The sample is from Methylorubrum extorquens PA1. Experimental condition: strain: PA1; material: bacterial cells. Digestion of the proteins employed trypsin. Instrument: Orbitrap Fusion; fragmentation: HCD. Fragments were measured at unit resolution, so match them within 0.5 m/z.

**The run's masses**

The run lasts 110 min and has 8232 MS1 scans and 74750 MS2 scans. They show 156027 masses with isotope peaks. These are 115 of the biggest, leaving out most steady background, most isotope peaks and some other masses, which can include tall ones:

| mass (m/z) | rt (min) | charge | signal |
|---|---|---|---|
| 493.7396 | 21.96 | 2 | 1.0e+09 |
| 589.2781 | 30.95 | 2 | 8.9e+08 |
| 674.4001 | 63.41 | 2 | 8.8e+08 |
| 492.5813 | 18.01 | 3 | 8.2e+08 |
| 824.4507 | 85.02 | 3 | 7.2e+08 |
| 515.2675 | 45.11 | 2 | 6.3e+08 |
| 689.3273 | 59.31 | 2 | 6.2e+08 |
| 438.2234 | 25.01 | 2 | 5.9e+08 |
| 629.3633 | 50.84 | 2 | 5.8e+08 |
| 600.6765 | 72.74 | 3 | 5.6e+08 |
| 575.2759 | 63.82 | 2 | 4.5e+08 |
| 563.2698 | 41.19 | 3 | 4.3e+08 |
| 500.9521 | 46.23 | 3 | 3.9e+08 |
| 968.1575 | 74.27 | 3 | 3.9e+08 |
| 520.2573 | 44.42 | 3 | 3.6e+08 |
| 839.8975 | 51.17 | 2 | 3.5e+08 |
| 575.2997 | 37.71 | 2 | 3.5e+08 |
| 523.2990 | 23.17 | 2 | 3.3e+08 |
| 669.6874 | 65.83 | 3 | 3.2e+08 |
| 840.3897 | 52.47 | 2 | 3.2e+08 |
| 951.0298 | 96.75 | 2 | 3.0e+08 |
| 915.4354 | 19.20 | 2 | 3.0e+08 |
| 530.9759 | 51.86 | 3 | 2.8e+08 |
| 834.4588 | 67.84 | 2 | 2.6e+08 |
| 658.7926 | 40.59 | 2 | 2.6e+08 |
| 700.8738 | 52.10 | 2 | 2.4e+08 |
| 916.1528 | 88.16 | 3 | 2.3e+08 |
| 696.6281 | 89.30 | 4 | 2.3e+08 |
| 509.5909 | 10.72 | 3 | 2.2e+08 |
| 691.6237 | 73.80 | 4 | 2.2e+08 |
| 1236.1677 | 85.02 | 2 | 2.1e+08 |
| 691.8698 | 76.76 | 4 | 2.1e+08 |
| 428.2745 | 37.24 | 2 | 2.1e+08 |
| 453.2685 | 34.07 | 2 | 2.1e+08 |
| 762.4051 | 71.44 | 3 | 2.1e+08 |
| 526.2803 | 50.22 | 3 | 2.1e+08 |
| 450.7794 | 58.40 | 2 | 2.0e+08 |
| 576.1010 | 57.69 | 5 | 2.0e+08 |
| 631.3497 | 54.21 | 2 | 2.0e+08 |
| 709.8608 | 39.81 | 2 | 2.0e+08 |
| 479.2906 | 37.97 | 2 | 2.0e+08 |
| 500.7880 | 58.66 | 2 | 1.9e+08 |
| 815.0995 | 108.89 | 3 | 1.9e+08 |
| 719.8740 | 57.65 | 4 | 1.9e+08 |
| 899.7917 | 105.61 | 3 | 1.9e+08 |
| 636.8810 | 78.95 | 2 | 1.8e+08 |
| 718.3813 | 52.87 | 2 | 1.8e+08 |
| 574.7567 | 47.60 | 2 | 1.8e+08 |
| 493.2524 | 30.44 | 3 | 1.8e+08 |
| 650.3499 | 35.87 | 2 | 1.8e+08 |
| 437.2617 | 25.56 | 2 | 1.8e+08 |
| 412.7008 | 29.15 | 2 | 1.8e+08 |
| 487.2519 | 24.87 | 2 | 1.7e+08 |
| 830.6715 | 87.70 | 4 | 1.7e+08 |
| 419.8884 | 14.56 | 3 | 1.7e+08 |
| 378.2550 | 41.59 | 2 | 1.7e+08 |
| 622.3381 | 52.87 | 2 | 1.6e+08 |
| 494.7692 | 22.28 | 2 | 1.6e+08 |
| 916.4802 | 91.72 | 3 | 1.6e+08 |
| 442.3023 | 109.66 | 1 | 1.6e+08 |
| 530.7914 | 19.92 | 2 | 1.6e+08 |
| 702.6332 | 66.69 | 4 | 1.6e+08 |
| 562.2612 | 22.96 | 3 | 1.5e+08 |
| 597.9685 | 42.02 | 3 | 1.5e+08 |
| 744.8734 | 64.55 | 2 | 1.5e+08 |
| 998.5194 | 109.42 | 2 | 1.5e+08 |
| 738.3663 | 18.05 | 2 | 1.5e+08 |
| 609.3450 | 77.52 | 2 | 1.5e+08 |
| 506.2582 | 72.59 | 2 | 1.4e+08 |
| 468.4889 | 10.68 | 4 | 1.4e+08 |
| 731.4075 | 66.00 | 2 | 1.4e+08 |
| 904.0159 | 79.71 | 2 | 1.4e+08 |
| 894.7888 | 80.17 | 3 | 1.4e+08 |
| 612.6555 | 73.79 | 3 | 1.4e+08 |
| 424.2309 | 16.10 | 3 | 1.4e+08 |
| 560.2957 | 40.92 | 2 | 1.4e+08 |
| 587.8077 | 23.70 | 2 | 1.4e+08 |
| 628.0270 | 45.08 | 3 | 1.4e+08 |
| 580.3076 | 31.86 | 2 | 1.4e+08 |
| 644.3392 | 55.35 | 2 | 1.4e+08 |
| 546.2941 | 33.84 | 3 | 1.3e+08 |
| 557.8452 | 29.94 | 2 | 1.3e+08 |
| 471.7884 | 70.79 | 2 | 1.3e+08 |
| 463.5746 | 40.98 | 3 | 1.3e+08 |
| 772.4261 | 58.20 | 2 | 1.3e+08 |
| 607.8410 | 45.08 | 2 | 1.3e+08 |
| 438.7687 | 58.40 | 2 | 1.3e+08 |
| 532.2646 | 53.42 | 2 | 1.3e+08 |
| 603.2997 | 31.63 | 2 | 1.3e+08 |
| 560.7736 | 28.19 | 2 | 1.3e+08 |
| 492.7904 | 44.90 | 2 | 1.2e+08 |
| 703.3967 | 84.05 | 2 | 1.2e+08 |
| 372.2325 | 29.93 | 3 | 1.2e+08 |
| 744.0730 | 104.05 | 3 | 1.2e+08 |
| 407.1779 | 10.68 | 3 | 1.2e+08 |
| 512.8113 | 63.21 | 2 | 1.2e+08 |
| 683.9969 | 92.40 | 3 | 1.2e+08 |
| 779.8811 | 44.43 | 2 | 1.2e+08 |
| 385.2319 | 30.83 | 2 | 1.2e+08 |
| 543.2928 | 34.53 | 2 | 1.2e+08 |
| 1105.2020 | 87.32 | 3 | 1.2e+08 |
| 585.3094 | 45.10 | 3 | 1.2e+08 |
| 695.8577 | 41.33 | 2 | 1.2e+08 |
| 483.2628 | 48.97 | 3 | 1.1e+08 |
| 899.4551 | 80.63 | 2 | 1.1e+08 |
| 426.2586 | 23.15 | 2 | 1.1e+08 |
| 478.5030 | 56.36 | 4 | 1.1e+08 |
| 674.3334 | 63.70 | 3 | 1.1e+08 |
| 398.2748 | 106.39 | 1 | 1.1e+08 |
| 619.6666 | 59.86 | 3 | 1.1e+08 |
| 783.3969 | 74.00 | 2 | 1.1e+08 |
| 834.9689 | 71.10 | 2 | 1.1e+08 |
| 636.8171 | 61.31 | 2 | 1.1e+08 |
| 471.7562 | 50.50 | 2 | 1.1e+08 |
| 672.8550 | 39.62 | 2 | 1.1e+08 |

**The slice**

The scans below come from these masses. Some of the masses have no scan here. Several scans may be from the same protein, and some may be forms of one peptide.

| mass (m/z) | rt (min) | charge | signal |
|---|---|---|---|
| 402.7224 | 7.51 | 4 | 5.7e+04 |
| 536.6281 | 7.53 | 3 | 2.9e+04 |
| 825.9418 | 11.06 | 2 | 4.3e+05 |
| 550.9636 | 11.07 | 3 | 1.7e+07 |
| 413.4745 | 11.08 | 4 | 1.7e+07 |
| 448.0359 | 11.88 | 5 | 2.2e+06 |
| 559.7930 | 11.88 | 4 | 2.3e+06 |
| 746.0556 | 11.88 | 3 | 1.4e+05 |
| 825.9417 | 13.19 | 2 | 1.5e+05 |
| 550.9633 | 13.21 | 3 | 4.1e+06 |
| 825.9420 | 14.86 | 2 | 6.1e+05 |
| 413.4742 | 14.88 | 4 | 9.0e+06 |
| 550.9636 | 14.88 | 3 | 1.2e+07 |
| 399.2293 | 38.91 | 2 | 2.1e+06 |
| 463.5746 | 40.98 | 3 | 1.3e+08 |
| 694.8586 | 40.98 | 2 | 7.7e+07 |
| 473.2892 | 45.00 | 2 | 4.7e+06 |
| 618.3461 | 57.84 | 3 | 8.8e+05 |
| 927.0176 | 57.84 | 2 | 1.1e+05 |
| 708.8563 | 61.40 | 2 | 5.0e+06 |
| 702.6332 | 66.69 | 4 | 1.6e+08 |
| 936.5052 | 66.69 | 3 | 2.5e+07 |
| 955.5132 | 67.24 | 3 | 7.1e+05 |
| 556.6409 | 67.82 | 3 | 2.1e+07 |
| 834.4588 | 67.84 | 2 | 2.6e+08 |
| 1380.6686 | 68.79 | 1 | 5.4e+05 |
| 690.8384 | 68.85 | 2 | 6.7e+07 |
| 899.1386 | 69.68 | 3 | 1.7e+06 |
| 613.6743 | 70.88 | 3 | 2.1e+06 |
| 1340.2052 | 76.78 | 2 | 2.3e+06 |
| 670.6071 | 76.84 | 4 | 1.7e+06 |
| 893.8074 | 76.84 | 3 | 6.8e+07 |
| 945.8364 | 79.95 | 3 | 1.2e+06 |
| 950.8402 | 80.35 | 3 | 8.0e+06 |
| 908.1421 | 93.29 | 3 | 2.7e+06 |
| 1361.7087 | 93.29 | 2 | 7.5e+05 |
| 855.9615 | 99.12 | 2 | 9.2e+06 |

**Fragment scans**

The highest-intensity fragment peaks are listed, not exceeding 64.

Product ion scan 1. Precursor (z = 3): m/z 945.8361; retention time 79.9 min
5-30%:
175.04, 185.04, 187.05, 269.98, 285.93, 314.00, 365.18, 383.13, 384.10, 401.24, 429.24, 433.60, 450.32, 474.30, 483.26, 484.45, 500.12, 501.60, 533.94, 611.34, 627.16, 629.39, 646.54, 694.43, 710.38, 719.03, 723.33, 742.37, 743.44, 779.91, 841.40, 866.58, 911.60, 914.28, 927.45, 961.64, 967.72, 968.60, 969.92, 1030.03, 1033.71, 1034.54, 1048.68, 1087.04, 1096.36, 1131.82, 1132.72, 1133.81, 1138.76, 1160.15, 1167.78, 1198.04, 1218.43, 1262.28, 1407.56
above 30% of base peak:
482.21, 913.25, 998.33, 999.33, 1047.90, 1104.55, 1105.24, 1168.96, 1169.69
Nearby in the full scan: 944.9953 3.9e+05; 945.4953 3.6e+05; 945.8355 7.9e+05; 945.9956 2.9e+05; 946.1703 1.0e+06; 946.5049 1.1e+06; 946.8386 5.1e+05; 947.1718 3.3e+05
Ions assigned:
| m/z | ion |
|---|---|
| 185.04 | b2 |
| 314.00 | b3 |
| 383.13 | b4-H2O |
| 384.10 | b4-H2O M+1 |
| 401.24 | b4 |
| 450.32 | y3 |
| 482.21 | b5-H2O |
| 483.26 | b5-H2O M+1 |
| 484.45 | y8++ |
| 500.12 | b5 |
| 533.94 | y9++ |
| 611.34 | b6-H2O |
| 629.39 | b6 |
| 710.38 | y5 |
| 742.37 | b7 |
| 743.44 | b7 M+1 |
| 841.40 | b8 |
| 866.58 | y7 |
| 913.25 | y16++ |
| 967.72 | y8 |
| 968.60 | y8 M+1 |
| 969.92 | y17++ |
| 998.33 | y18++ |
| 1047.90 | y19++ |
| 1104.55 | y20++ |
| 1167.78 | y10 or b11 |
| 1168.96 | y21++ |
| 1218.43 | y22++ |
Proposed peptides:
  [+27.9949]-VGESVEIVGIRPTTTTTVTGVEMFRK: fairly high
From: Elongation factor Tu (tuf, A0AAX3WDS1, Methylorubrum extorquens)

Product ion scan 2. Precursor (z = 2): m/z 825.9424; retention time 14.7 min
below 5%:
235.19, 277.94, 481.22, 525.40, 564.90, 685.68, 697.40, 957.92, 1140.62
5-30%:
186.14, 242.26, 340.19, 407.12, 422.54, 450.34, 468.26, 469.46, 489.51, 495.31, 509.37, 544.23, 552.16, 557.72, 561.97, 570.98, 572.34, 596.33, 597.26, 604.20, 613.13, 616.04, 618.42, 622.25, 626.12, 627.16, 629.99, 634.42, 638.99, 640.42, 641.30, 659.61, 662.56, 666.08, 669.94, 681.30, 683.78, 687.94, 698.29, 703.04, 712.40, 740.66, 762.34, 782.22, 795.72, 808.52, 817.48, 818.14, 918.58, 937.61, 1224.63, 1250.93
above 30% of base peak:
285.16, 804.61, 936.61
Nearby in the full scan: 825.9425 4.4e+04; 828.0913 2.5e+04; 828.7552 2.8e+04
Ions assigned:
| m/z | ion |
|---|---|
| 186.14 | b2 |
| 285.16 | b3 |
| 450.34 | y4-H2O |
| 468.26 | y4 |
| 544.23 | b5 |
| 596.33 | y5 |
| 634.42 | y11++ |
| 697.40 | b6-H2O |
| 698.29 | b6-NH3 |
| 918.58 | y9-H2O |
| 936.61 | y9 |
| 937.61 | y9 M+1 |
Proposed peptides:
  GQVVC[+57.0215]K[+43.0058]PGSVKPHSK: fairly high
From: Elongation factor Tu (tuf, A0AAX3WDS1, Methylorubrum extorquens)

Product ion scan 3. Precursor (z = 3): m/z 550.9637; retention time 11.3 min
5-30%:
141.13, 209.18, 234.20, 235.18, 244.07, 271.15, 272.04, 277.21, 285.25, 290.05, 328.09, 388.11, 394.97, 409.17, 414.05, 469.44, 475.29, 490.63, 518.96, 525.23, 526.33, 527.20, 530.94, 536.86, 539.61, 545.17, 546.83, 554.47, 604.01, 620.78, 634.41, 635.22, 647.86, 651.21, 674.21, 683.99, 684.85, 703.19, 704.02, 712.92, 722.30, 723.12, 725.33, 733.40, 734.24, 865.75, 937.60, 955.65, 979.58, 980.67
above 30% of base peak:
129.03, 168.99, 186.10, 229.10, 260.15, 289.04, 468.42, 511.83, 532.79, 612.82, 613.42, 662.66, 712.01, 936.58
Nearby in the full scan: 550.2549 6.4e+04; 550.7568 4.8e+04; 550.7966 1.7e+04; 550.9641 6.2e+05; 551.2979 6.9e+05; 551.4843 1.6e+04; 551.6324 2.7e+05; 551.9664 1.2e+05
Ions assigned:
| m/z | ion |
|---|---|
| 129.03 | y1-H2O |
| 186.10 | b2 |
| 234.20 | y2 |
| 285.25 | b3 |
| 414.05 | b8++ |
| 468.42 | y4 |
| 490.63 | y9++ |
| 554.47 | y10++ |
| 634.41 | y11++ |
| 683.99 | y12++ |
| 733.40 | y13++ |
| 979.58 | y9 |
| 980.67 | y9 M+1 |
Proposed peptides:
  GQVVC[+57.0215]KPGSVK[+43.0058]PHSK: low
  [+43.0058]-GQVVC[+57.0215]KPGSVKPHSK: very low
  GQVVC[+57.0215]K[+43.0058]PGSVKPHSK: very low
From: Elongation factor Tu (tuf, A0AAX3WDS1, Methylorubrum extorquens)

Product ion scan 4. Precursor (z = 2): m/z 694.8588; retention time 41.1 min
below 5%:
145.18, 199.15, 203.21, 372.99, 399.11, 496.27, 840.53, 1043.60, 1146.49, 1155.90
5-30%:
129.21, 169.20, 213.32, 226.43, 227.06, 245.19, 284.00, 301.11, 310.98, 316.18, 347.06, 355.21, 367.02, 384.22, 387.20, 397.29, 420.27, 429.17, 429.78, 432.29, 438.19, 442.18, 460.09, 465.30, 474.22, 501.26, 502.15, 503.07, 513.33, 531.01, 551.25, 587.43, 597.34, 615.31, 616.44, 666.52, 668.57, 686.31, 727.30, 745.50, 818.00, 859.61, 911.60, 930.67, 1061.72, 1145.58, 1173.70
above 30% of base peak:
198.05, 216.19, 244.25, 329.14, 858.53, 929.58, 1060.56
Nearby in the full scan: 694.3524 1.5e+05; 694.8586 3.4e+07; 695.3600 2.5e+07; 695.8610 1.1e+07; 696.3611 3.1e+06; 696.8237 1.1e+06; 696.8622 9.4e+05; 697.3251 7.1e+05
Ions assigned:
| m/z | ion |
|---|---|
| 129.21 | y1-H2O |
| 145.18 | b2 |
| 198.05 | b3-H2O |
| 216.19 | b3 |
| 244.25 | y2 |
| 329.14 | b4 |
| 355.21 | y3-H2O |
| 429.78 | y7++ |
| 432.29 | a5 |
| 442.18 | b5-H2O |
| 465.30 | y8++ |
| 501.26 | y4 |
| 513.33 | b6-H2O |
| 531.01 | y9++ |
| 587.43 | y10++ |
| 666.52 | y12++ |
| 745.50 | y6 |
| 840.53 | y7-H2O |
| 858.53 | y7 |
| 859.61 | y7 M+1 |
| 911.60 | y8-H2O |
| 929.58 | y8 |
| 930.67 | y8 M+1 |
| 1043.60 | y9-NH3 |
| 1060.56 | y9 |
| 1061.72 | y9 M+1 |
| 1145.58 | b11 |
| 1146.49 | b11 M+1 |
| 1173.70 | y10 |
Proposed peptides:
  GSALMALEDKEPK: high
From: Elongation factor Tu (tuf, A0AAX3WDS1, Methylorubrum extorquens)

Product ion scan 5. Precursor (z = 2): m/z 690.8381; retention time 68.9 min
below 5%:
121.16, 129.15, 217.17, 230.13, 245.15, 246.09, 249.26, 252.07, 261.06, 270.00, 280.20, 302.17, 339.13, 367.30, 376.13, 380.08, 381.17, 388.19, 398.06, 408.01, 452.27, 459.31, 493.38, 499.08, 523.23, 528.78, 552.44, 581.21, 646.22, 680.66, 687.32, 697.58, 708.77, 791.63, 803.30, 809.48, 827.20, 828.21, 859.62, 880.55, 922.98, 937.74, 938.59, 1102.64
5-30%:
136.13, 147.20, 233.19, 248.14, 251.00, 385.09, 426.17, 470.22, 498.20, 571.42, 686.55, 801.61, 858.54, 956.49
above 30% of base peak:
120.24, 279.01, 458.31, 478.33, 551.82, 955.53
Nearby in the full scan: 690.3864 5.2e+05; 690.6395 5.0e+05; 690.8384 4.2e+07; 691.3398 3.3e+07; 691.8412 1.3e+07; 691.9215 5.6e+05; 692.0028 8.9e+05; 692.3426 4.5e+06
Ions assigned:
| m/z | ion |
|---|---|
| 120.24 | imm F |
| 129.15 | y1-H2O |
| 147.20 | y1 |
| 248.14 | y2 |
| 251.00 | a2 |
| 279.01 | b2 |
| 426.17 | b3 |
| 458.31 | y4 |
| 459.31 | y4 M+1 |
| 478.33 | y9++ |
| 551.82 | y10++ |
| 571.42 | y5 |
| 686.55 | y6 |
| 801.61 | y7 |
| 858.54 | y8 |
| 859.62 | y8 M+1 |
| 955.53 | y9 |
| 956.49 | y9 M+1 |
| 1102.64 | y10 |
Proposed peptides:
  YDFPGDDIPITK: high
From: Elongation factor Tu (tuf, A0AAX3WDS1, Methylorubrum extorquens)

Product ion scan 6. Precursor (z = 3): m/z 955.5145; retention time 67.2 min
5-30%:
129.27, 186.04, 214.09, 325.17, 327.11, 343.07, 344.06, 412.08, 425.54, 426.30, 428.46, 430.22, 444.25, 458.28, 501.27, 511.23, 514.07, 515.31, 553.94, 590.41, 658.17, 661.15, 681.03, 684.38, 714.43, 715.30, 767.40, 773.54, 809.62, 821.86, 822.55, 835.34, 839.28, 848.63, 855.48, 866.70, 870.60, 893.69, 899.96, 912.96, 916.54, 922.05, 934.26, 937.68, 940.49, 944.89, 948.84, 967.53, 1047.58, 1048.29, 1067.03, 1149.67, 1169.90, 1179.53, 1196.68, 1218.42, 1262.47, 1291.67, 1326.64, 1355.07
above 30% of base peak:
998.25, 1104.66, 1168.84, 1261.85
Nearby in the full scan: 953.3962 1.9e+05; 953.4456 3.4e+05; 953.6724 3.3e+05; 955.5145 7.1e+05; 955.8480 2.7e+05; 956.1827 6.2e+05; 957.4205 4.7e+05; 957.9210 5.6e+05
Against scan 1, this peptide measures about 29.04 Da heavier. The peaks in common include scan 1's y7, y8, y16++, y18++, y19++, y21++ and y22++. Shifted by that mass: scan 1's b2 to 214.09, b3 to 343.07, b4 to 430.22, b6 to 658.17, b8 to 870.60.
Ions assigned:
| m/z | ion |
|---|---|
| 129.27 | a1 or y1-H2O |
| 214.09 | b2 |
| 325.17 | b3-H2O |
| 343.07 | b3 |
| 430.22 | b4 |
| 501.27 | a5 |
| 511.23 | b5-H2O |
| 658.17 | b6 |
| 809.62 | y6 |
| 835.34 | y15++ |
| 866.70 | y7 |
| 870.60 | b8 |
| 899.96 | b17++ |
| 912.96 | y16++ |
| 940.49 | b18-H2O++ |
| 967.53 | y8 |
| 998.25 | y18++ |
| 1047.58 | y19++ |
| 1149.67 | y10-H2O |
| 1168.84 | y21++ |
| 1196.68 | b11 |
| 1218.42 | y22++ |
| 1261.85 | y23++ |
| 1326.64 | y24++ |
| 1355.07 | y25++ |
Proposed peptides:
  [+57.0215]-VGESVEIVGIRPTTTTTVTGVEMFRK: medium
From: Elongation factor Tu (tuf, A0AAX3WDS1, Methylorubrum extorquens), if the peptide is right

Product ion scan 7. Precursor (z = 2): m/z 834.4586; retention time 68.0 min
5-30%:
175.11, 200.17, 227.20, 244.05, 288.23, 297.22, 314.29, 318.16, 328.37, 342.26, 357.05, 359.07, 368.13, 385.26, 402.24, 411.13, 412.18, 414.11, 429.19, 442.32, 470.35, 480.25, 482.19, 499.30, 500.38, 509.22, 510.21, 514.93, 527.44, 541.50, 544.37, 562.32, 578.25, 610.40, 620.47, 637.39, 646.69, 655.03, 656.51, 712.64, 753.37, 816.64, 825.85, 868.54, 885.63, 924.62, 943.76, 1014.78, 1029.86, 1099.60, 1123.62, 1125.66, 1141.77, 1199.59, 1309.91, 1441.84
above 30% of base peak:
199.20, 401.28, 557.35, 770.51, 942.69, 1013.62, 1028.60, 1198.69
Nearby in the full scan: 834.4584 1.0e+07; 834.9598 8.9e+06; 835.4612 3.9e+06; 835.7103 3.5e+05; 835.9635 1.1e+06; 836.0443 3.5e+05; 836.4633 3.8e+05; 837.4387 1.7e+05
Ions assigned:
| m/z | ion |
|---|---|
| 175.11 | y1 |
| 199.20 | a2 |
| 227.20 | b2 |
| 288.23 | y2 |
| 314.29 | a3 |
| 342.26 | b3 |
| 401.28 | y3 |
| 402.24 | y3 M+1 |
| 442.32 | a4 |
| 470.35 | b4 |
| 499.30 | a5 |
| 500.38 | y4 |
| 509.22 | b5-H2O |
| 510.21 | b5-NH3 |
| 527.44 | b5 |
| 557.35 | y5 |
| 562.32 | y11-H2O++ |
| 637.39 | b6-H2O |
| 655.03 | y13-H2O++ |
| 656.51 | y6 |
| 712.64 | y14-H2O++ |
| 770.51 | y7 |
| 868.54 | y8-NH3 |
| 885.63 | y8 |
| 924.62 | y9-H2O |
| 942.69 | y9 |
| 943.76 | y9 M+1 |
| 1013.62 | y10 |
| 1014.78 | y10 M+1 |
| 1123.62 | y11-H2O |
| 1141.77 | y11 |
| 1198.69 | y12 |
| 1199.59 | y12 M+1 |
| 1441.84 | y14 |
Proposed peptides:
  LLDQGQAGDNVGVLLR: high
From: Elongation factor Tu (tuf, A0AAX3WDS1, Methylorubrum extorquens)

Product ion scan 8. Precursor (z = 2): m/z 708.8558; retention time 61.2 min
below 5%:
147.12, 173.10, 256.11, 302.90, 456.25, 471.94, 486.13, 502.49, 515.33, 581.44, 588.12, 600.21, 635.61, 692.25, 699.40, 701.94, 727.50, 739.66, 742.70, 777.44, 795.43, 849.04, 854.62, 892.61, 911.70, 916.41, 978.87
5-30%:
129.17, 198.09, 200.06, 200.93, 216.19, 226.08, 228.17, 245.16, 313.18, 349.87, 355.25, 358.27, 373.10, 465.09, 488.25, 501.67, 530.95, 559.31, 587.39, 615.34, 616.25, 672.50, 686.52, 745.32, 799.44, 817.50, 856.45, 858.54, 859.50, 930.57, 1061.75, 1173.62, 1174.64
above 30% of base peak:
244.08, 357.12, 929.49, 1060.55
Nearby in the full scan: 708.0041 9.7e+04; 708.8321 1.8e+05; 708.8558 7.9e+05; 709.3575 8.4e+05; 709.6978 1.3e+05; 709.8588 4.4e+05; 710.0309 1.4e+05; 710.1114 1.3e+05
Against scan 4, this peptide measures about 27.99 Da heavier. Recurring here: scan 4's y6, y7, y8, y9 and y9++. Shifted by that mass: scan 4's b2 to 173.10, b4 to 357.12.
Ions assigned:
| m/z | ion |
|---|---|
| 129.17 | y1-H2O |
| 147.12 | y1 |
| 173.10 | b2 |
| 216.19 | a3 |
| 226.08 | b3-H2O or y2-H2O |
| 244.08 | y2 or b3 |
| 355.25 | y3-H2O |
| 357.12 | b4 |
| 358.27 | b4 M+1 |
| 373.10 | y3 |
| 488.25 | b5 |
| 530.95 | y9++ |
| 559.31 | b6 |
| 587.39 | y10++ or b11++ |
| 616.25 | y5 |
| 672.50 | b7 |
| 727.50 | y6-H2O |
| 745.32 | y6 |
| 858.54 | y7 |
| 859.50 | y7 M+1 |
| 916.41 | b9 |
| 929.49 | y8 |
| 930.57 | y8 M+1 |
| 1060.55 | y9 |
| 1173.62 | y10 or b11 |
Proposed peptides:
  [+27.9949]-GSALMALEDKEPK: fairly high
From: Elongation factor Tu (tuf, A0AAX3WDS1, Methylorubrum extorquens)

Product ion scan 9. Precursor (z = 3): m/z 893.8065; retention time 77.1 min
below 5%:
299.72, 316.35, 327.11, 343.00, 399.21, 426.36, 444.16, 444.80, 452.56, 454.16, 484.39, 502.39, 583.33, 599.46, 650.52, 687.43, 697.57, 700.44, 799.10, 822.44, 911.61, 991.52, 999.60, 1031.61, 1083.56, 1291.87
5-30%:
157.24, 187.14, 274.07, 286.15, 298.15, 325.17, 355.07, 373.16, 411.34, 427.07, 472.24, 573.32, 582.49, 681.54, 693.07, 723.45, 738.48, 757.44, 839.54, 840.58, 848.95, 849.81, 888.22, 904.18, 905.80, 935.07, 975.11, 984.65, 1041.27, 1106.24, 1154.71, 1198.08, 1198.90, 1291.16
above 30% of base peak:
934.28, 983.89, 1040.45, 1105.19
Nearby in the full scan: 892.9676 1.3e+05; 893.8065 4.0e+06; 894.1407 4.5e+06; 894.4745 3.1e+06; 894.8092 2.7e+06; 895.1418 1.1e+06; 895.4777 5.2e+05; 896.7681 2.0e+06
Ions assigned:
| m/z | ion |
|---|---|
| 187.14 | b4++ |
| 286.15 | b3 |
| 355.07 | b4-H2O |
| 373.16 | b4 |
| 472.24 | b5 |
| 582.49 | y4 |
| 681.54 | y5 |
| 738.48 | y6 |
| 822.44 | y7-NH3 |
| 839.54 | y7 |
| 840.58 | y7 M+1 |
| 848.95 | y15++ |
| 905.80 | y16++ |
| 934.28 | y17++ |
| 983.89 | y18++ |
| 1040.45 | y19++ |
| 1198.08 | y22++ |
Proposed peptides:
  VGESVEIVGIRPTTTTTVTGVEMFR: high
From: Elongation factor Tu (tuf, A0AAX3WDS1, Methylorubrum extorquens)

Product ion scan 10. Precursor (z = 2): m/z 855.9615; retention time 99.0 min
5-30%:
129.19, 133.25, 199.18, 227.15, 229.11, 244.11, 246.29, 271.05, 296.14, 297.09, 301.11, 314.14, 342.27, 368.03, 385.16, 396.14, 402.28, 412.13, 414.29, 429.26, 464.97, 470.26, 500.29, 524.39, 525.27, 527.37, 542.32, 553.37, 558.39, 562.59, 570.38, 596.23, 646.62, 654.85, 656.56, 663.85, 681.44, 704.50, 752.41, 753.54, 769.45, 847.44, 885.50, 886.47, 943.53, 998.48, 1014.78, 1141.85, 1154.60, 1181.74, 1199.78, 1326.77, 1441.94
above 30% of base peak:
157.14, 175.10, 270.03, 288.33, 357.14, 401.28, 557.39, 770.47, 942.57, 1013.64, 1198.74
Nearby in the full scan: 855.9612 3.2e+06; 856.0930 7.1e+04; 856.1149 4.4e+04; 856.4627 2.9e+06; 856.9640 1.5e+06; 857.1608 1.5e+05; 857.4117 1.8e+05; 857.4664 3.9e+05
Against scan 7, the neutral mass is about 43.01 Da heavier. Shared peaks include that scan's y6, y7, y8, y9, y10, y11, y12 and y14. Moved by the same mass: that scan's b3 to 385.16, b5 to 570.38.
Ions assigned:
| m/z | ion |
|---|---|
| 129.19 | a1 |
| 157.14 | b1 |
| 175.10 | y1 |
| 288.33 | y2 |
| 357.14 | a3 |
| 385.16 | b3 |
| 401.28 | y3 |
| 402.28 | y3 M+1 |
| 500.29 | y4 |
| 542.32 | a5 |
| 553.37 | b5-NH3 |
| 557.39 | y5 |
| 558.39 | y5 M+1 |
| 570.38 | b5 |
| 654.85 | y13-H2O++ |
| 656.56 | y6 |
| 663.85 | y13++ |
| 681.44 | b6-NH3 |
| 752.41 | b7-NH3 |
| 753.54 | y7-NH3 |
| 769.45 | b7 |
| 770.47 | y7 |
| 885.50 | y8 |
| 886.47 | y8 M+1 |
| 942.57 | y9 |
| 943.53 | y9 M+1 |
| 1013.64 | y10 |
| 1014.78 | y10 M+1 |
| 1141.85 | y11 |
| 1154.60 | b11 |
| 1181.74 | y12-NH3 |
| 1198.74 | y12 |
| 1199.78 | y12 M+1 |
| 1326.77 | y13 |
| 1441.94 | y14 |
Proposed peptides:
  [+43.0058]-LLDQGQAGDNVGVLLR: medium
From: Elongation factor Tu (tuf, A0AAX3WDS1, Methylorubrum extorquens), if the peptide is right

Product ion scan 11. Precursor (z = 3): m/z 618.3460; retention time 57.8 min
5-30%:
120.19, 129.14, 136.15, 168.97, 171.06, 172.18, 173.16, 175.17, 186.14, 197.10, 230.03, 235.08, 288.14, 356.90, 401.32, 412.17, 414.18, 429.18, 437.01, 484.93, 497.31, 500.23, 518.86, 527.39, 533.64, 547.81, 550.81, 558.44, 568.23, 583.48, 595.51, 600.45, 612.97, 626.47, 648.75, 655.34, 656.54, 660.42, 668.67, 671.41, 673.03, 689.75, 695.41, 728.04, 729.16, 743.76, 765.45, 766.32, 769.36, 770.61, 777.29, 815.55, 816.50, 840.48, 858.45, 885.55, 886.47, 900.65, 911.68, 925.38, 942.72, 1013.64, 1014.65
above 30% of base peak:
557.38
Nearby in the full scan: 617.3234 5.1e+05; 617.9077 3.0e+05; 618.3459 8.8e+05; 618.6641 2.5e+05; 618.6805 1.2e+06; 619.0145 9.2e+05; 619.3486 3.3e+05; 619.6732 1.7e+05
Against scan 7, this peptide measures about 185.11 Da heavier. Recurring here: scan 7's y1, y2, y3, y5, y6, y7, y8 and y10. Shifted by that mass: scan 7's b3 to 527.39 (b4 here).
Ions assigned:
| m/z | ion |
|---|---|
| 175.17 | y1 |
| 186.14 | b1 |
| 288.14 | y2 |
| 356.90 | b6++ |
| 401.32 | y3 |
| 484.93 | b9++ |
| 527.39 | b4 |
| 557.38 | y5 |
| 558.44 | y5 M+1 |
| 648.75 | b12++ |
| 656.54 | y6 |
| 695.41 | b6-NH3 |
| 770.61 | y7 |
| 840.48 | b7 |
| 885.55 | y8 |
| 1013.64 | y10 |
| 1014.65 | y10 M+1 |
Proposed peptides:
  [+57.0215]-KLLDQGQAGDNVGVLLR: fairly high
From: Elongation factor Tu (tuf, A0AAX3WDS1, Methylorubrum extorquens)

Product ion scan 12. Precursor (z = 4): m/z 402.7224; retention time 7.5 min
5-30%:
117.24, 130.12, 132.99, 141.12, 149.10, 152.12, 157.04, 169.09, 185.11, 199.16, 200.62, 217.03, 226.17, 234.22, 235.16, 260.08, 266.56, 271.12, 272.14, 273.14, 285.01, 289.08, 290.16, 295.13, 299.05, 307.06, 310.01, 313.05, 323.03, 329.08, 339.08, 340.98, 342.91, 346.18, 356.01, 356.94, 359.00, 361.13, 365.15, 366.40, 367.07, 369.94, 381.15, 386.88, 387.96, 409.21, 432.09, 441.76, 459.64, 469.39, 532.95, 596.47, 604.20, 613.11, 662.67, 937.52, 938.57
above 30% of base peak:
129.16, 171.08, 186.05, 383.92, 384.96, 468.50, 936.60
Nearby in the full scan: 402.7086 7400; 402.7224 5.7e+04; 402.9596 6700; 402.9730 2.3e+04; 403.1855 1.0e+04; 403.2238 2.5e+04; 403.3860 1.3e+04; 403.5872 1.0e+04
Relative to scan 2, the neutral mass is about 43.01 Da lighter. Recurring here: scan 2's b2, y4, y5 and y9. Shifted by that mass, divided by the ion's charge: that scan's y11++ to 613.11.
Ions assigned:
| m/z | ion |
|---|---|
| 129.16 | y1-H2O |
| 169.09 | b2-NH3 |
| 186.05 | b2 |
| 234.22 | y2 |
| 381.15 | b11+++ |
| 384.96 | b7++ |
| 409.21 | y11+++ |
| 468.50 | y4 |
| 469.39 | y4 M+1 |
| 532.95 | y10++ |
| 596.47 | y5 |
| 613.11 | y11++ |
| 662.67 | y12++ |
| 936.60 | y9 |
| 937.52 | y9 M+1 |
Proposed peptides:
  GQVVC[+57.0215]KPGSVKPHSK: high
From: Elongation factor Tu (tuf, A0AAX3WDS1, Methylorubrum extorquens)

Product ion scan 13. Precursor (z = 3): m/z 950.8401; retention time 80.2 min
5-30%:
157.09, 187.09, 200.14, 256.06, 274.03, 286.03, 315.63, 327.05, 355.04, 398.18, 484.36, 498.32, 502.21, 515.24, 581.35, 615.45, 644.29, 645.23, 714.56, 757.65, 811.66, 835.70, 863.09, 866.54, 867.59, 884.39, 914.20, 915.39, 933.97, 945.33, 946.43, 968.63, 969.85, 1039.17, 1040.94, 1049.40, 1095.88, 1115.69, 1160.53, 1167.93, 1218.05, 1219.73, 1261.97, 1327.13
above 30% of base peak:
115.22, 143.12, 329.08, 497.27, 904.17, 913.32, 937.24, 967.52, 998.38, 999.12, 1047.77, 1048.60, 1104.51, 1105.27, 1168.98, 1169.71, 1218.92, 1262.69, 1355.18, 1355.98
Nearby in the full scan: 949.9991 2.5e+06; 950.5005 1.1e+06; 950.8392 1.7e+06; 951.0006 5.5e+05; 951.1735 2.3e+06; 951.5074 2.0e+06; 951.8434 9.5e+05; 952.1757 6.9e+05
Relative to scan 1, this peptide measures about 15.01 Da heavier. The peaks in common include that scan's y7, y8, y8++, y18++, y19++, y20++, y21++ and y22++. Moved by the same mass: that scan's b2 to 200.14, b3 to 329.08, b5 to 515.24, b6 to 644.29.
Ions assigned:
| m/z | ion |
|---|---|
| 115.22 | a1 |
| 143.12 | b1 |
| 200.14 | b2 |
| 329.08 | b3 |
| 398.18 | b4-H2O |
| 484.36 | y8++ |
| 497.27 | b5-H2O |
| 515.24 | b5 |
| 581.35 | y4 |
| 644.29 | b6 |
| 866.54 | y7 |
| 867.59 | y7 M+1 |
| 913.32 | y16++ or b9 |
| 933.97 | b18-NH3++ or b18-H2O++ |
| 967.52 | y8 |
| 968.63 | y8 M+1 |
| 998.38 | y18++ |
| 1047.77 | y19++ |
| 1104.51 | y20++ |
| 1168.98 | y21++ |
| 1218.05 | y22++ |
| 1261.97 | y23++ |
| 1262.69 | b12-NH3 |
| 1355.18 | y25++ |
Proposed peptides:
  [+43.0058]-VGESVEIVGIRPTTTTTVTGVEMFRK: fairly high
From: Elongation factor Tu (tuf, A0AAX3WDS1, Methylorubrum extorquens)

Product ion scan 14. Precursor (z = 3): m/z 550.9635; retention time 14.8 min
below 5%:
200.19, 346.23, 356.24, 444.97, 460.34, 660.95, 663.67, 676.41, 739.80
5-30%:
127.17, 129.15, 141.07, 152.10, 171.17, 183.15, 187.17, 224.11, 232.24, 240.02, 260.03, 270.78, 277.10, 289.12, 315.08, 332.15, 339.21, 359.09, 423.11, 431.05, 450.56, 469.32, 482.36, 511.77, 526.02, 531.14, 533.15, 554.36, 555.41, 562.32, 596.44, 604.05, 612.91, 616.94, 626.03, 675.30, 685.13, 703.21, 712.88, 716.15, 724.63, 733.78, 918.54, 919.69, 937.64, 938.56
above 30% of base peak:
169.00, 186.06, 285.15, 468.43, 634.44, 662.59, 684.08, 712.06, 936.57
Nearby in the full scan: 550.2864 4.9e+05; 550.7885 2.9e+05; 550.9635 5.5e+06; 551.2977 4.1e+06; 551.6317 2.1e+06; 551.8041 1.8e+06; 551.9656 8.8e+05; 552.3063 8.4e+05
The same neutral mass as scan 2, at another charge and at about the same time. The peaks in common include that scan's b2, b3, y4, y5, y9 and y11++.
Ions assigned:
| m/z | ion |
|---|---|
| 129.15 | y1-H2O |
| 169.00 | b2-NH3 |
| 186.06 | b2 |
| 285.15 | b3 |
| 468.43 | y4 |
| 554.36 | y10++ |
| 596.44 | y5 |
| 634.44 | y11++ |
| 684.08 | y12++ |
| 733.78 | y13++ |
| 918.54 | y9-H2O |
| 936.57 | y9 |
| 937.64 | y9 M+1 |
Proposed peptides:
  GQVVC[+57.0215]K[+43.0058]PGSVKPHSK: fairly high
From: Elongation factor Tu (tuf, A0AAX3WDS1, Methylorubrum extorquens)

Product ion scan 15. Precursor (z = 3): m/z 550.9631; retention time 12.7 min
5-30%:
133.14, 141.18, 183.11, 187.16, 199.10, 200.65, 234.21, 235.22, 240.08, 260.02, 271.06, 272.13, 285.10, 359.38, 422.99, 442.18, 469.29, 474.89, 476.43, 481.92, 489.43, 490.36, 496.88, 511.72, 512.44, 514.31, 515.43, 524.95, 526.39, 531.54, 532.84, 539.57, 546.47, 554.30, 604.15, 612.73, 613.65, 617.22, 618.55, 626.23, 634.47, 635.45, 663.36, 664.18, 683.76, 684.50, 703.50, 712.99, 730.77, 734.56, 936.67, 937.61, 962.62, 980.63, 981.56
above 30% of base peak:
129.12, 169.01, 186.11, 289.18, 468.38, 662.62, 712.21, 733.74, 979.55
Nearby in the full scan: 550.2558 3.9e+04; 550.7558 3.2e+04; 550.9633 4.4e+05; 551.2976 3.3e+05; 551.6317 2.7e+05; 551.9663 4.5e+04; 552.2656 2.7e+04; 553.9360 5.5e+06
Same precursor as scan 14, but 2 min earlier. A modification may sit on another residue here, which would move the fragments between the two sites. Shared peaks include that scan's b2, b3, y4, y10++, y11++, y12++ and y13++.
Ions assigned:
| m/z | ion |
|---|---|
| 129.12 | y1-H2O |
| 169.01 | b2-NH3 |
| 186.11 | b2 |
| 234.21 | y2 |
| 285.10 | b3 |
| 442.18 | y8++ |
| 468.38 | y4 |
| 469.29 | y4 M+1 |
| 489.43 | y13+++ |
| 490.36 | y9++ |
| 554.30 | y10++ |
| 634.47 | y11++ |
| 683.76 | y12++ |
| 733.74 | y13++ |
| 962.62 | y9-NH3 |
| 979.55 | y9 |
| 980.63 | y9 M+1 |
Proposed peptides:
  GQVVC[+57.0215]KPGSVK[+43.0058]PHSK: medium
From: Elongation factor Tu (tuf, A0AAX3WDS1, Methylorubrum extorquens), if the peptide is right

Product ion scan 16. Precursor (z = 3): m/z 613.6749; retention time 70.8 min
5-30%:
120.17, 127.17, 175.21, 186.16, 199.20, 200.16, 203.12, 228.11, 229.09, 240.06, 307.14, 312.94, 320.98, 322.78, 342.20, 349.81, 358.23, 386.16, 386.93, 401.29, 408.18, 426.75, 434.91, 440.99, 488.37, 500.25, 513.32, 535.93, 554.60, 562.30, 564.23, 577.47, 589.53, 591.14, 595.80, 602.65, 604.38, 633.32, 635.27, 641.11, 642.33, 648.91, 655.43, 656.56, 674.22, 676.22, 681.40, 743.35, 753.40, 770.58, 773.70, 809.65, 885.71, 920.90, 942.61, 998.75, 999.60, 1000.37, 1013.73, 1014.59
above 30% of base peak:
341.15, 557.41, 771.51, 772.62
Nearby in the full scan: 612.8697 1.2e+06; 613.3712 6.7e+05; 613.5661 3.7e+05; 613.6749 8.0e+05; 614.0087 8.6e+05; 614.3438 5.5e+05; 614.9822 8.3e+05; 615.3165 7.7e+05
Relative to scan 11, this peptide measures about 14.01 Da lighter. The peaks in common include that scan's y1, y3, y5, y6, y7, y8 and y10. Shifted by that mass, divided by the ion's charge: scan 11's b4 to 513.32, b6++ to 349.81.
Ions assigned:
| m/z | ion |
|---|---|
| 175.21 | y1 |
| 349.81 | b6++ |
| 401.29 | y3 |
| 500.25 | y4 |
| 513.32 | b4 |
| 557.41 | y5 |
| 656.56 | y6 |
| 681.40 | b6-NH3 |
| 770.58 | y7 |
| 885.71 | y8 |
| 942.61 | y9 |
| 1013.73 | y10 |
| 1014.59 | y10 M+1 |
Proposed peptides:
  [+43.0058]-KLLDQGQAGDNVGVLLR: low
  K[+43.0058]LLDQGQAGDNVGVLLR: very low
From: Elongation factor Tu (tuf, A0AAX3WDS1, Methylorubrum extorquens)

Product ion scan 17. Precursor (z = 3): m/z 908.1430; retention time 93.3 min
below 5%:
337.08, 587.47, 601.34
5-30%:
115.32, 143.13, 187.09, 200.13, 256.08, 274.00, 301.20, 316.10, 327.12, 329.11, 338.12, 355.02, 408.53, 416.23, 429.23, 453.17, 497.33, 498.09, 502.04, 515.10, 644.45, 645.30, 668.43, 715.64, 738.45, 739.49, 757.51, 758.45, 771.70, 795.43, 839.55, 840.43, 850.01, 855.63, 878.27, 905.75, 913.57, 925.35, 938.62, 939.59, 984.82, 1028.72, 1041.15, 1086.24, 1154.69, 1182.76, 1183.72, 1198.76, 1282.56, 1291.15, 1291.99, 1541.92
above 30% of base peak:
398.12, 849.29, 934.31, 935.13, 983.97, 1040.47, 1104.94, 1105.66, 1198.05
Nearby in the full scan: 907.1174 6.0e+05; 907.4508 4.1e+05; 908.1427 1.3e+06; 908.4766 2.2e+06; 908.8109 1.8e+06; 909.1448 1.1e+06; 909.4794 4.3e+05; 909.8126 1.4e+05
Against scan 9, the neutral mass is about 43.01 Da heavier. The peaks in common include that scan's y6, y7, y15++, y16++, y17++, y18++, y19++ and y22++. Shifted by that mass: that scan's b3 to 329.11, b4 to 416.23, b5 to 515.10.
Ions assigned:
| m/z | ion |
|---|---|
| 115.32 | a1 |
| 143.13 | b1 |
| 200.13 | b2 |
| 301.20 | a3 |
| 329.11 | b3 |
| 398.12 | b4-H2O |
| 416.23 | b4 |
| 453.17 | y3 |
| 497.33 | b5-H2O |
| 515.10 | b5 |
| 644.45 | b6 |
| 738.45 | y6 |
| 757.51 | b7 |
| 839.55 | y7 |
| 840.43 | y7 M+1 |
| 849.29 | y15++ |
| 905.75 | y16++ |
| 913.57 | b9 |
| 934.31 | y17++ |
| 938.62 | y8 |
| 939.59 | y8 M+1 |
| 983.97 | y18++ |
| 1040.47 | y19++ |
| 1104.94 | y20++ |
| 1182.76 | b11 |
| 1183.72 | b11 M+1 |
| 1198.05 | y22++ |
| 1291.15 | y24++ |
Proposed peptides:
  [+43.0058]-VGESVEIVGIRPTTTTTVTGVEMFR: fairly high
From: Elongation factor Tu (tuf, A0AAX3WDS1, Methylorubrum extorquens)

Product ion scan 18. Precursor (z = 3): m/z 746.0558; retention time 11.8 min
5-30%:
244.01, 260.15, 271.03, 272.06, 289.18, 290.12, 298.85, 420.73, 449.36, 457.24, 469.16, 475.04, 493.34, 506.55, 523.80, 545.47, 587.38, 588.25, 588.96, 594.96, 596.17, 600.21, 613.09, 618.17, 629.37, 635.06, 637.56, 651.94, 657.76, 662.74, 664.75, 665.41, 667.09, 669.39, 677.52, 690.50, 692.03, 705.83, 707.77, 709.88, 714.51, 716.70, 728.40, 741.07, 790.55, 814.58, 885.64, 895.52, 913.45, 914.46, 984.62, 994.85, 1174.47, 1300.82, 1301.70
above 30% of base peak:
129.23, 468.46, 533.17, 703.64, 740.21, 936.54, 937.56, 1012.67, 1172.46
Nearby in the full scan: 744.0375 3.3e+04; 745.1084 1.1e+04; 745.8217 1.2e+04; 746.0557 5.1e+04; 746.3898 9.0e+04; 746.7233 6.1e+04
Relative to scan 12, the neutral mass is about 628.29 Da heavier. Recurring here: that scan's y4, y9, y10++ and y11++. Shifted by that mass: that scan's b2 to 814.58 (b7 here).
Ions assigned:
| m/z | ion |
|---|---|
| 129.23 | y1-H2O |
| 298.85 | y5++ |
| 457.24 | b8++ |
| 468.46 | y4 |
| 533.17 | y10++ |
| 588.96 | y16+++ |
| 613.09 | y11++ |
| 629.37 | b5 |
| 669.39 | b6-NH3 |
| 677.52 | y6-H2O |
| 690.50 | b12-H2O++ |
| 740.21 | p-H2O+++ |
| 814.58 | b7 |
| 895.52 | b8-H2O |
| 913.45 | b8 |
| 914.46 | b8 M+1 |
| 936.54 | y9 |
| 984.62 | a9 |
| 1012.67 | b9 |
| 1172.46 | b10 |
| 1300.82 | b11 |
| 1301.70 | b11 M+1 |
Proposed peptides:
  EDVERGQVVC[+57.0215]KPGSVKPHSK: fairly high
From: Elongation factor Tu (tuf, A0AAX3WDS1, Methylorubrum extorquens)

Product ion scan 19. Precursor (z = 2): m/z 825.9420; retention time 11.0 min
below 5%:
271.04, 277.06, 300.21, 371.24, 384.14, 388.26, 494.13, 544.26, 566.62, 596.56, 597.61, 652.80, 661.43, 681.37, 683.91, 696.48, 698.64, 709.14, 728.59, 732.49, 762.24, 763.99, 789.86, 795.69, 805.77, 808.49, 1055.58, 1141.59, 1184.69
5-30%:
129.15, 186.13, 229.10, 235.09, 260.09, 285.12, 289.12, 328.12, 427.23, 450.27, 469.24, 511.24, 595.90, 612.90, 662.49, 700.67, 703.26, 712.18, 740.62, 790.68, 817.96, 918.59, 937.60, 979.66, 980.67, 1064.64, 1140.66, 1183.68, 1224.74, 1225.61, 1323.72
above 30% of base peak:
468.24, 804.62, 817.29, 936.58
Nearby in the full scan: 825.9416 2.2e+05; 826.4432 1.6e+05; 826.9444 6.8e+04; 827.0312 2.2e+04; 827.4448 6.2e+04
Against scan 12, the neutral mass is about 43.01 Da heavier. The peaks in common include that scan's y4, y9, y11++ and y12++. Shifted by that mass: that scan's b2 to 229.10.
Ions assigned:
| m/z | ion |
|---|---|
| 129.15 | y1-H2O |
| 229.10 | b2 |
| 300.21 | a3 |
| 328.12 | b3 |
| 371.24 | y3 |
| 427.23 | b4 |
| 450.27 | y4-H2O |
| 468.24 | y4 |
| 469.24 | y4 M+1 |
| 612.90 | y11++ |
| 662.49 | y12++ |
| 817.29 | p-H2O++ |
| 918.59 | y9-H2O |
| 936.58 | y9 |
| 937.60 | y9 M+1 |
| 1055.58 | b10 |
| 1064.64 | y10 |
| 1183.68 | b11 |
| 1184.69 | b11 M+1 |
| 1224.74 | y11 |
| 1225.61 | y11 M+1 |
| 1323.72 | y12 |
Proposed peptides:
  [+43.0058]-GQVVC[+57.0215]KPGSVKPHSK: fairly high
From: Elongation factor Tu (tuf, A0AAX3WDS1, Methylorubrum extorquens)

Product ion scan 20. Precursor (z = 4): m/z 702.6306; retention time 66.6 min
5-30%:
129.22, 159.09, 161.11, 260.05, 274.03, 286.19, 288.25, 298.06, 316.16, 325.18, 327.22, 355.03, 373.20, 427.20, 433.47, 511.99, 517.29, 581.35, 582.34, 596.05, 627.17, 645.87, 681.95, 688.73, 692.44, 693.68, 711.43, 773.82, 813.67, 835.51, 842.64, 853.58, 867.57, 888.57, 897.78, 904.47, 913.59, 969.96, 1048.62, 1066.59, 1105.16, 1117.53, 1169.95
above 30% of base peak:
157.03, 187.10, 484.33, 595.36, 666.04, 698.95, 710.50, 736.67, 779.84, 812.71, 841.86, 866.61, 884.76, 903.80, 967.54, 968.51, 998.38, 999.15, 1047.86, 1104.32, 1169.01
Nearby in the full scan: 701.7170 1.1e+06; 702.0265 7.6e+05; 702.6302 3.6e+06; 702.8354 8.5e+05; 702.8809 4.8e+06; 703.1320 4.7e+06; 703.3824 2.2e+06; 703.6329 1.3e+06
Relative to scan 1, this peptide measures about 27.99 Da lighter. Recurring here: scan 1's y7, y8, y8++, y17++, y18++, y19++, y20++ and y21++. Moved by the same mass: scan 1's b2 to 157.03, b3 to 286.19, b4 to 373.20.
Ions assigned:
| m/z | ion |
|---|---|
| 129.22 | a2 or y1-H2O |
| 157.03 | b2 |
| 286.19 | b3 |
| 373.20 | b4 |
| 484.33 | y8++ |
| 581.35 | y4 |
| 666.04 | y18+++ |
| 692.44 | y5-H2O |
| 710.50 | y5 |
| 711.43 | y5 M+1 |
| 779.84 | y21+++ |
| 841.86 | y23+++ |
| 866.61 | y7 |
| 867.57 | y7 M+1 |
| 884.76 | y24+++ |
| 903.80 | y25+++ |
| 967.54 | y8 |
| 968.51 | y8 M+1 |
| 969.96 | y17++ |
| 998.38 | y18++ |
| 1047.86 | y19++ |
| 1066.59 | y9 |
| 1104.32 | y20++ |
| 1169.01 | y21++ |
Proposed peptides:
  VGESVEIVGIRPTTTTTVTGVEMFRK: high
From: Elongation factor Tu (tuf, A0AAX3WDS1, Methylorubrum extorquens)

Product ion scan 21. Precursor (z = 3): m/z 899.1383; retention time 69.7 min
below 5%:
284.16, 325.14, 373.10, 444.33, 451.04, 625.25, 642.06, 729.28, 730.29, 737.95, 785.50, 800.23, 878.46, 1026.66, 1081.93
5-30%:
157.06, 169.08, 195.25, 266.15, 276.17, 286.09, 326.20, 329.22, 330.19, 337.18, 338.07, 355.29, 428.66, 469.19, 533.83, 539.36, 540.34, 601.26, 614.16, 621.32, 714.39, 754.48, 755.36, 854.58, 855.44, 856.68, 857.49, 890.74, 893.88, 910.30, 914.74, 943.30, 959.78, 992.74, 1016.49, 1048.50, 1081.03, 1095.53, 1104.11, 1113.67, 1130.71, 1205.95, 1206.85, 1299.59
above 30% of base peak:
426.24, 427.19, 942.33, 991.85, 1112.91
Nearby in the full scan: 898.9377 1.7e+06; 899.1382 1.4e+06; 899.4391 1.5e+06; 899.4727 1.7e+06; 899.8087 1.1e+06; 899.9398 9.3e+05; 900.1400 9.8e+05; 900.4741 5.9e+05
Compared with scan 9, the neutral mass is about 16.00 Da heavier. The peaks in common include scan 9's b3 and b4. Shifted by that mass, divided by the ion's charge: scan 9's y6 to 754.48, y7 to 855.44, y15++ to 856.68, y17++ to 942.33, y18++ to 991.85.
Ions assigned:
| m/z | ion |
|---|---|
| 286.09 | b3 |
| 373.10 | b4 |
| 469.19 | y3 |
| 601.26 | b6 |
| 714.39 | b7 |
| 754.48 | y6 |
| 855.44 | y7 |
| 856.68 | y15++ |
| 942.33 | y17++ |
| 991.85 | y18++ |
| 1048.50 | y19++ |
| 1112.91 | y20++ |
| 1205.95 | y22++ |
Proposed peptides:
  VGESVEIVGIRPTTTTTVTGVEM[+15.9949]FR: high
From: Elongation factor Tu (tuf, A0AAX3WDS1, Methylorubrum extorquens)

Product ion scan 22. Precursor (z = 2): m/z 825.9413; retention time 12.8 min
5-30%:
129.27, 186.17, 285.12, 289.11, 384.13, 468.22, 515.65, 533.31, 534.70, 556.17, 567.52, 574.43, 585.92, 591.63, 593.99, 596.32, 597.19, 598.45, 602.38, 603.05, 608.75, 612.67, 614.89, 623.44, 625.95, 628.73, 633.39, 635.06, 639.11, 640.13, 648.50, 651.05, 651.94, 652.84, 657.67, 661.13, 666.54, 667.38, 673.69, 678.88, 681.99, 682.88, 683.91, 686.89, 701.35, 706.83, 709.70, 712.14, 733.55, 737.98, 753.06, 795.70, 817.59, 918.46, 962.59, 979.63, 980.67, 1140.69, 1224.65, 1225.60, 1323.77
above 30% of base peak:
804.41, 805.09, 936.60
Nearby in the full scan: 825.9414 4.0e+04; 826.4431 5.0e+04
Same neutral mass as scan 14, at another charge, but 2 min earlier. Recurring here: that scan's b2, b3, y4, y5, y9, y12++ and y13++.
Ions assigned:
| m/z | ion |
|---|---|
| 186.17 | b2 |
| 285.12 | b3 |
| 384.13 | b4 |
| 468.22 | y4 |
| 596.32 | y5 |
| 683.91 | y12++ |
| 733.55 | y13++ |
| 753.06 | b14++ |
| 918.46 | y9-H2O |
| 936.60 | y9 |
Proposed peptides:
  GQVVC[+57.0215]K[+43.0058]PGSVKPHSK: low
  GQVVC[+57.0215]KPGSVK[+43.0058]PHSK: very low
From: Elongation factor Tu (tuf, A0AAX3WDS1, Methylorubrum extorquens), if the peptide is right

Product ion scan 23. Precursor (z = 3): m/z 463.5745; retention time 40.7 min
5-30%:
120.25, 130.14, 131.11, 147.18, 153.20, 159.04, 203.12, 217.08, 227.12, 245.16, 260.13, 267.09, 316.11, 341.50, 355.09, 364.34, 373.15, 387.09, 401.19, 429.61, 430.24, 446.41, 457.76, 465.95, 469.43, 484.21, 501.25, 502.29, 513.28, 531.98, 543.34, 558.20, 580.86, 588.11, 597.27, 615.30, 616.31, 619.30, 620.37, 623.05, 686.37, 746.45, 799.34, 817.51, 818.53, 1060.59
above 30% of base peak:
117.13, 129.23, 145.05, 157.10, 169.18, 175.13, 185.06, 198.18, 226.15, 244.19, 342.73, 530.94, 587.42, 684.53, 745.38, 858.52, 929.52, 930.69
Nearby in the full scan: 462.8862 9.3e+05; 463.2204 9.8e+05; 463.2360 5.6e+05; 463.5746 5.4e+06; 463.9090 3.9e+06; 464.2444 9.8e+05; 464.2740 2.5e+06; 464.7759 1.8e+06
Same neutral mass as scan 4, at another charge and at about the same time. Recurring here: that scan's y4, y6, y7, y7++, y8, y9, y9++ and y10++.
Ions assigned:
| m/z | ion |
|---|---|
| 117.13 | a2 |
| 145.05 | b2 |
| 147.18 | y1 |
| 226.15 | y2-H2O |
| 244.19 | y2 |
| 364.34 | y6-H2O++ |
| 373.15 | y3 or y6++ |
| 429.61 | y7++ |
| 457.76 | p-H2O+++ |
| 501.25 | y4 |
| 513.28 | b6-H2O |
| 530.94 | y9++ |
| 587.42 | y10++ |
| 616.31 | y5 |
| 623.05 | y11++ |
| 745.38 | y6 |
| 746.45 | y6 M+1 |
| 858.52 | y7 |
| 929.52 | y8 |
| 930.69 | y8 M+1 |
| 1060.59 | y9 |
Proposed peptides:
  GSALMALEDKEPK: high
From: Elongation factor Tu (tuf, A0AAX3WDS1, Methylorubrum extorquens)

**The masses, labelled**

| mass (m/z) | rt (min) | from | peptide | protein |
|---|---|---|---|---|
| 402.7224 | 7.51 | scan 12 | GQVVC[+57.0215]KPGSVKPHSK | tuf |
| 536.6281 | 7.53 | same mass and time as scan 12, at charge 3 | GQVVC[+57.0215]KPGSVKPHSK | tuf |
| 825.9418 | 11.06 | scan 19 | [+43.0058]-GQVVC[+57.0215]KPGSVKPHSK | tuf |
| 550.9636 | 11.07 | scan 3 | GQVVC[+57.0215]KPGSVK[+43.0058]PHSK (site uncertain) | tuf |
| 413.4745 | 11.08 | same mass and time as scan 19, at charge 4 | [+43.0058]-GQVVC[+57.0215]KPGSVKPHSK | tuf |
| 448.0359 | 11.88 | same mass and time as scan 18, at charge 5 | EDVERGQVVC[+57.0215]KPGSVKPHSK | tuf |
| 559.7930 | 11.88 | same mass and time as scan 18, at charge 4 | EDVERGQVVC[+57.0215]KPGSVKPHSK | tuf |
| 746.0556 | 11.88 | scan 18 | EDVERGQVVC[+57.0215]KPGSVKPHSK | tuf |
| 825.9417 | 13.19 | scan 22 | GQVVC[+57.0215]K[+43.0058]PGSVKPHSK (uncertain) | tuf, if the peptide is right |
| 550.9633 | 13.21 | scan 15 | GQVVC[+57.0215]KPGSVK[+43.0058]PHSK (uncertain) | tuf, if the peptide is right |
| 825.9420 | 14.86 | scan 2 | GQVVC[+57.0215]K[+43.0058]PGSVKPHSK | tuf |
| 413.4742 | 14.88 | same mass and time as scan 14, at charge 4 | GQVVC[+57.0215]K[+43.0058]PGSVKPHSK | tuf |
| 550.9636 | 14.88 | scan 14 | GQVVC[+57.0215]K[+43.0058]PGSVKPHSK | tuf |
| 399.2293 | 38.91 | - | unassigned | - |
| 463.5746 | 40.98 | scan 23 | GSALMALEDKEPK | tuf |
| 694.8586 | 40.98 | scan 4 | GSALMALEDKEPK | tuf |
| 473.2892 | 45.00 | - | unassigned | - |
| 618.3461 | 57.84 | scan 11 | [+57.0215]-KLLDQGQAGDNVGVLLR | tuf |
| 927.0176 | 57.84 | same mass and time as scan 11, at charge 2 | [+57.0215]-KLLDQGQAGDNVGVLLR | tuf |
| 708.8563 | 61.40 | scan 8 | [+27.9949]-GSALMALEDKEPK | tuf |
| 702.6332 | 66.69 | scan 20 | VGESVEIVGIRPTTTTTVTGVEMFRK | tuf |
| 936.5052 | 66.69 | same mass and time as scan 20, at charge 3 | VGESVEIVGIRPTTTTTVTGVEMFRK | tuf |
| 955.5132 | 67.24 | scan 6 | [+57.0215]-VGESVEIVGIRPTTTTTVTGVEMFRK (uncertain) | tuf, if the peptide is right |
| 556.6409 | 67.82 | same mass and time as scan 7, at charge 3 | LLDQGQAGDNVGVLLR | tuf |
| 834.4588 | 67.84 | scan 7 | LLDQGQAGDNVGVLLR | tuf |
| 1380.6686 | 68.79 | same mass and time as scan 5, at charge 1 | YDFPGDDIPITK | tuf |
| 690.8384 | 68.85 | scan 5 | YDFPGDDIPITK | tuf |
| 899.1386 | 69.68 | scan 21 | VGESVEIVGIRPTTTTTVTGVEM[+15.9949]FR | tuf |
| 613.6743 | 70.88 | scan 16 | [+43.0058]-KLLDQGQAGDNVGVLLR (site uncertain) | tuf |
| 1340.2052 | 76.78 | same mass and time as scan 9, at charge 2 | VGESVEIVGIRPTTTTTVTGVEMFR | tuf |
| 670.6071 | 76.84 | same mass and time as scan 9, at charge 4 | VGESVEIVGIRPTTTTTVTGVEMFR | tuf |
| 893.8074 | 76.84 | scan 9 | VGESVEIVGIRPTTTTTVTGVEMFR | tuf |
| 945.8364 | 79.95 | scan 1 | [+27.9949]-VGESVEIVGIRPTTTTTVTGVEMFRK | tuf |
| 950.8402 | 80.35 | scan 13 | [+43.0058]-VGESVEIVGIRPTTTTTVTGVEMFRK | tuf |
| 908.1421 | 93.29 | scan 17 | [+43.0058]-VGESVEIVGIRPTTTTTVTGVEMFR | tuf |
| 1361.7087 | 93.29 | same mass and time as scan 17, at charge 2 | [+43.0058]-VGESVEIVGIRPTTTTTVTGVEMFR | tuf |
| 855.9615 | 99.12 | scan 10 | [+43.0058]-LLDQGQAGDNVGVLLR (uncertain) | tuf, if the peptide is right |

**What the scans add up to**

- Scans 1, 2, 3, 4, 5, 7, 8, 9, 11, 12, 13, 14, 16, 17, 18, 19, 20, 21 and 23: 8 peptides of Elongation factor Tu (tuf, A0AAX3WDS1, Methylorubrum extorquens). These scans cover residues 161-185, 241-282 and 287-306 of its 396 residues. Scans 6, 10, 15 and 22 may belong here too.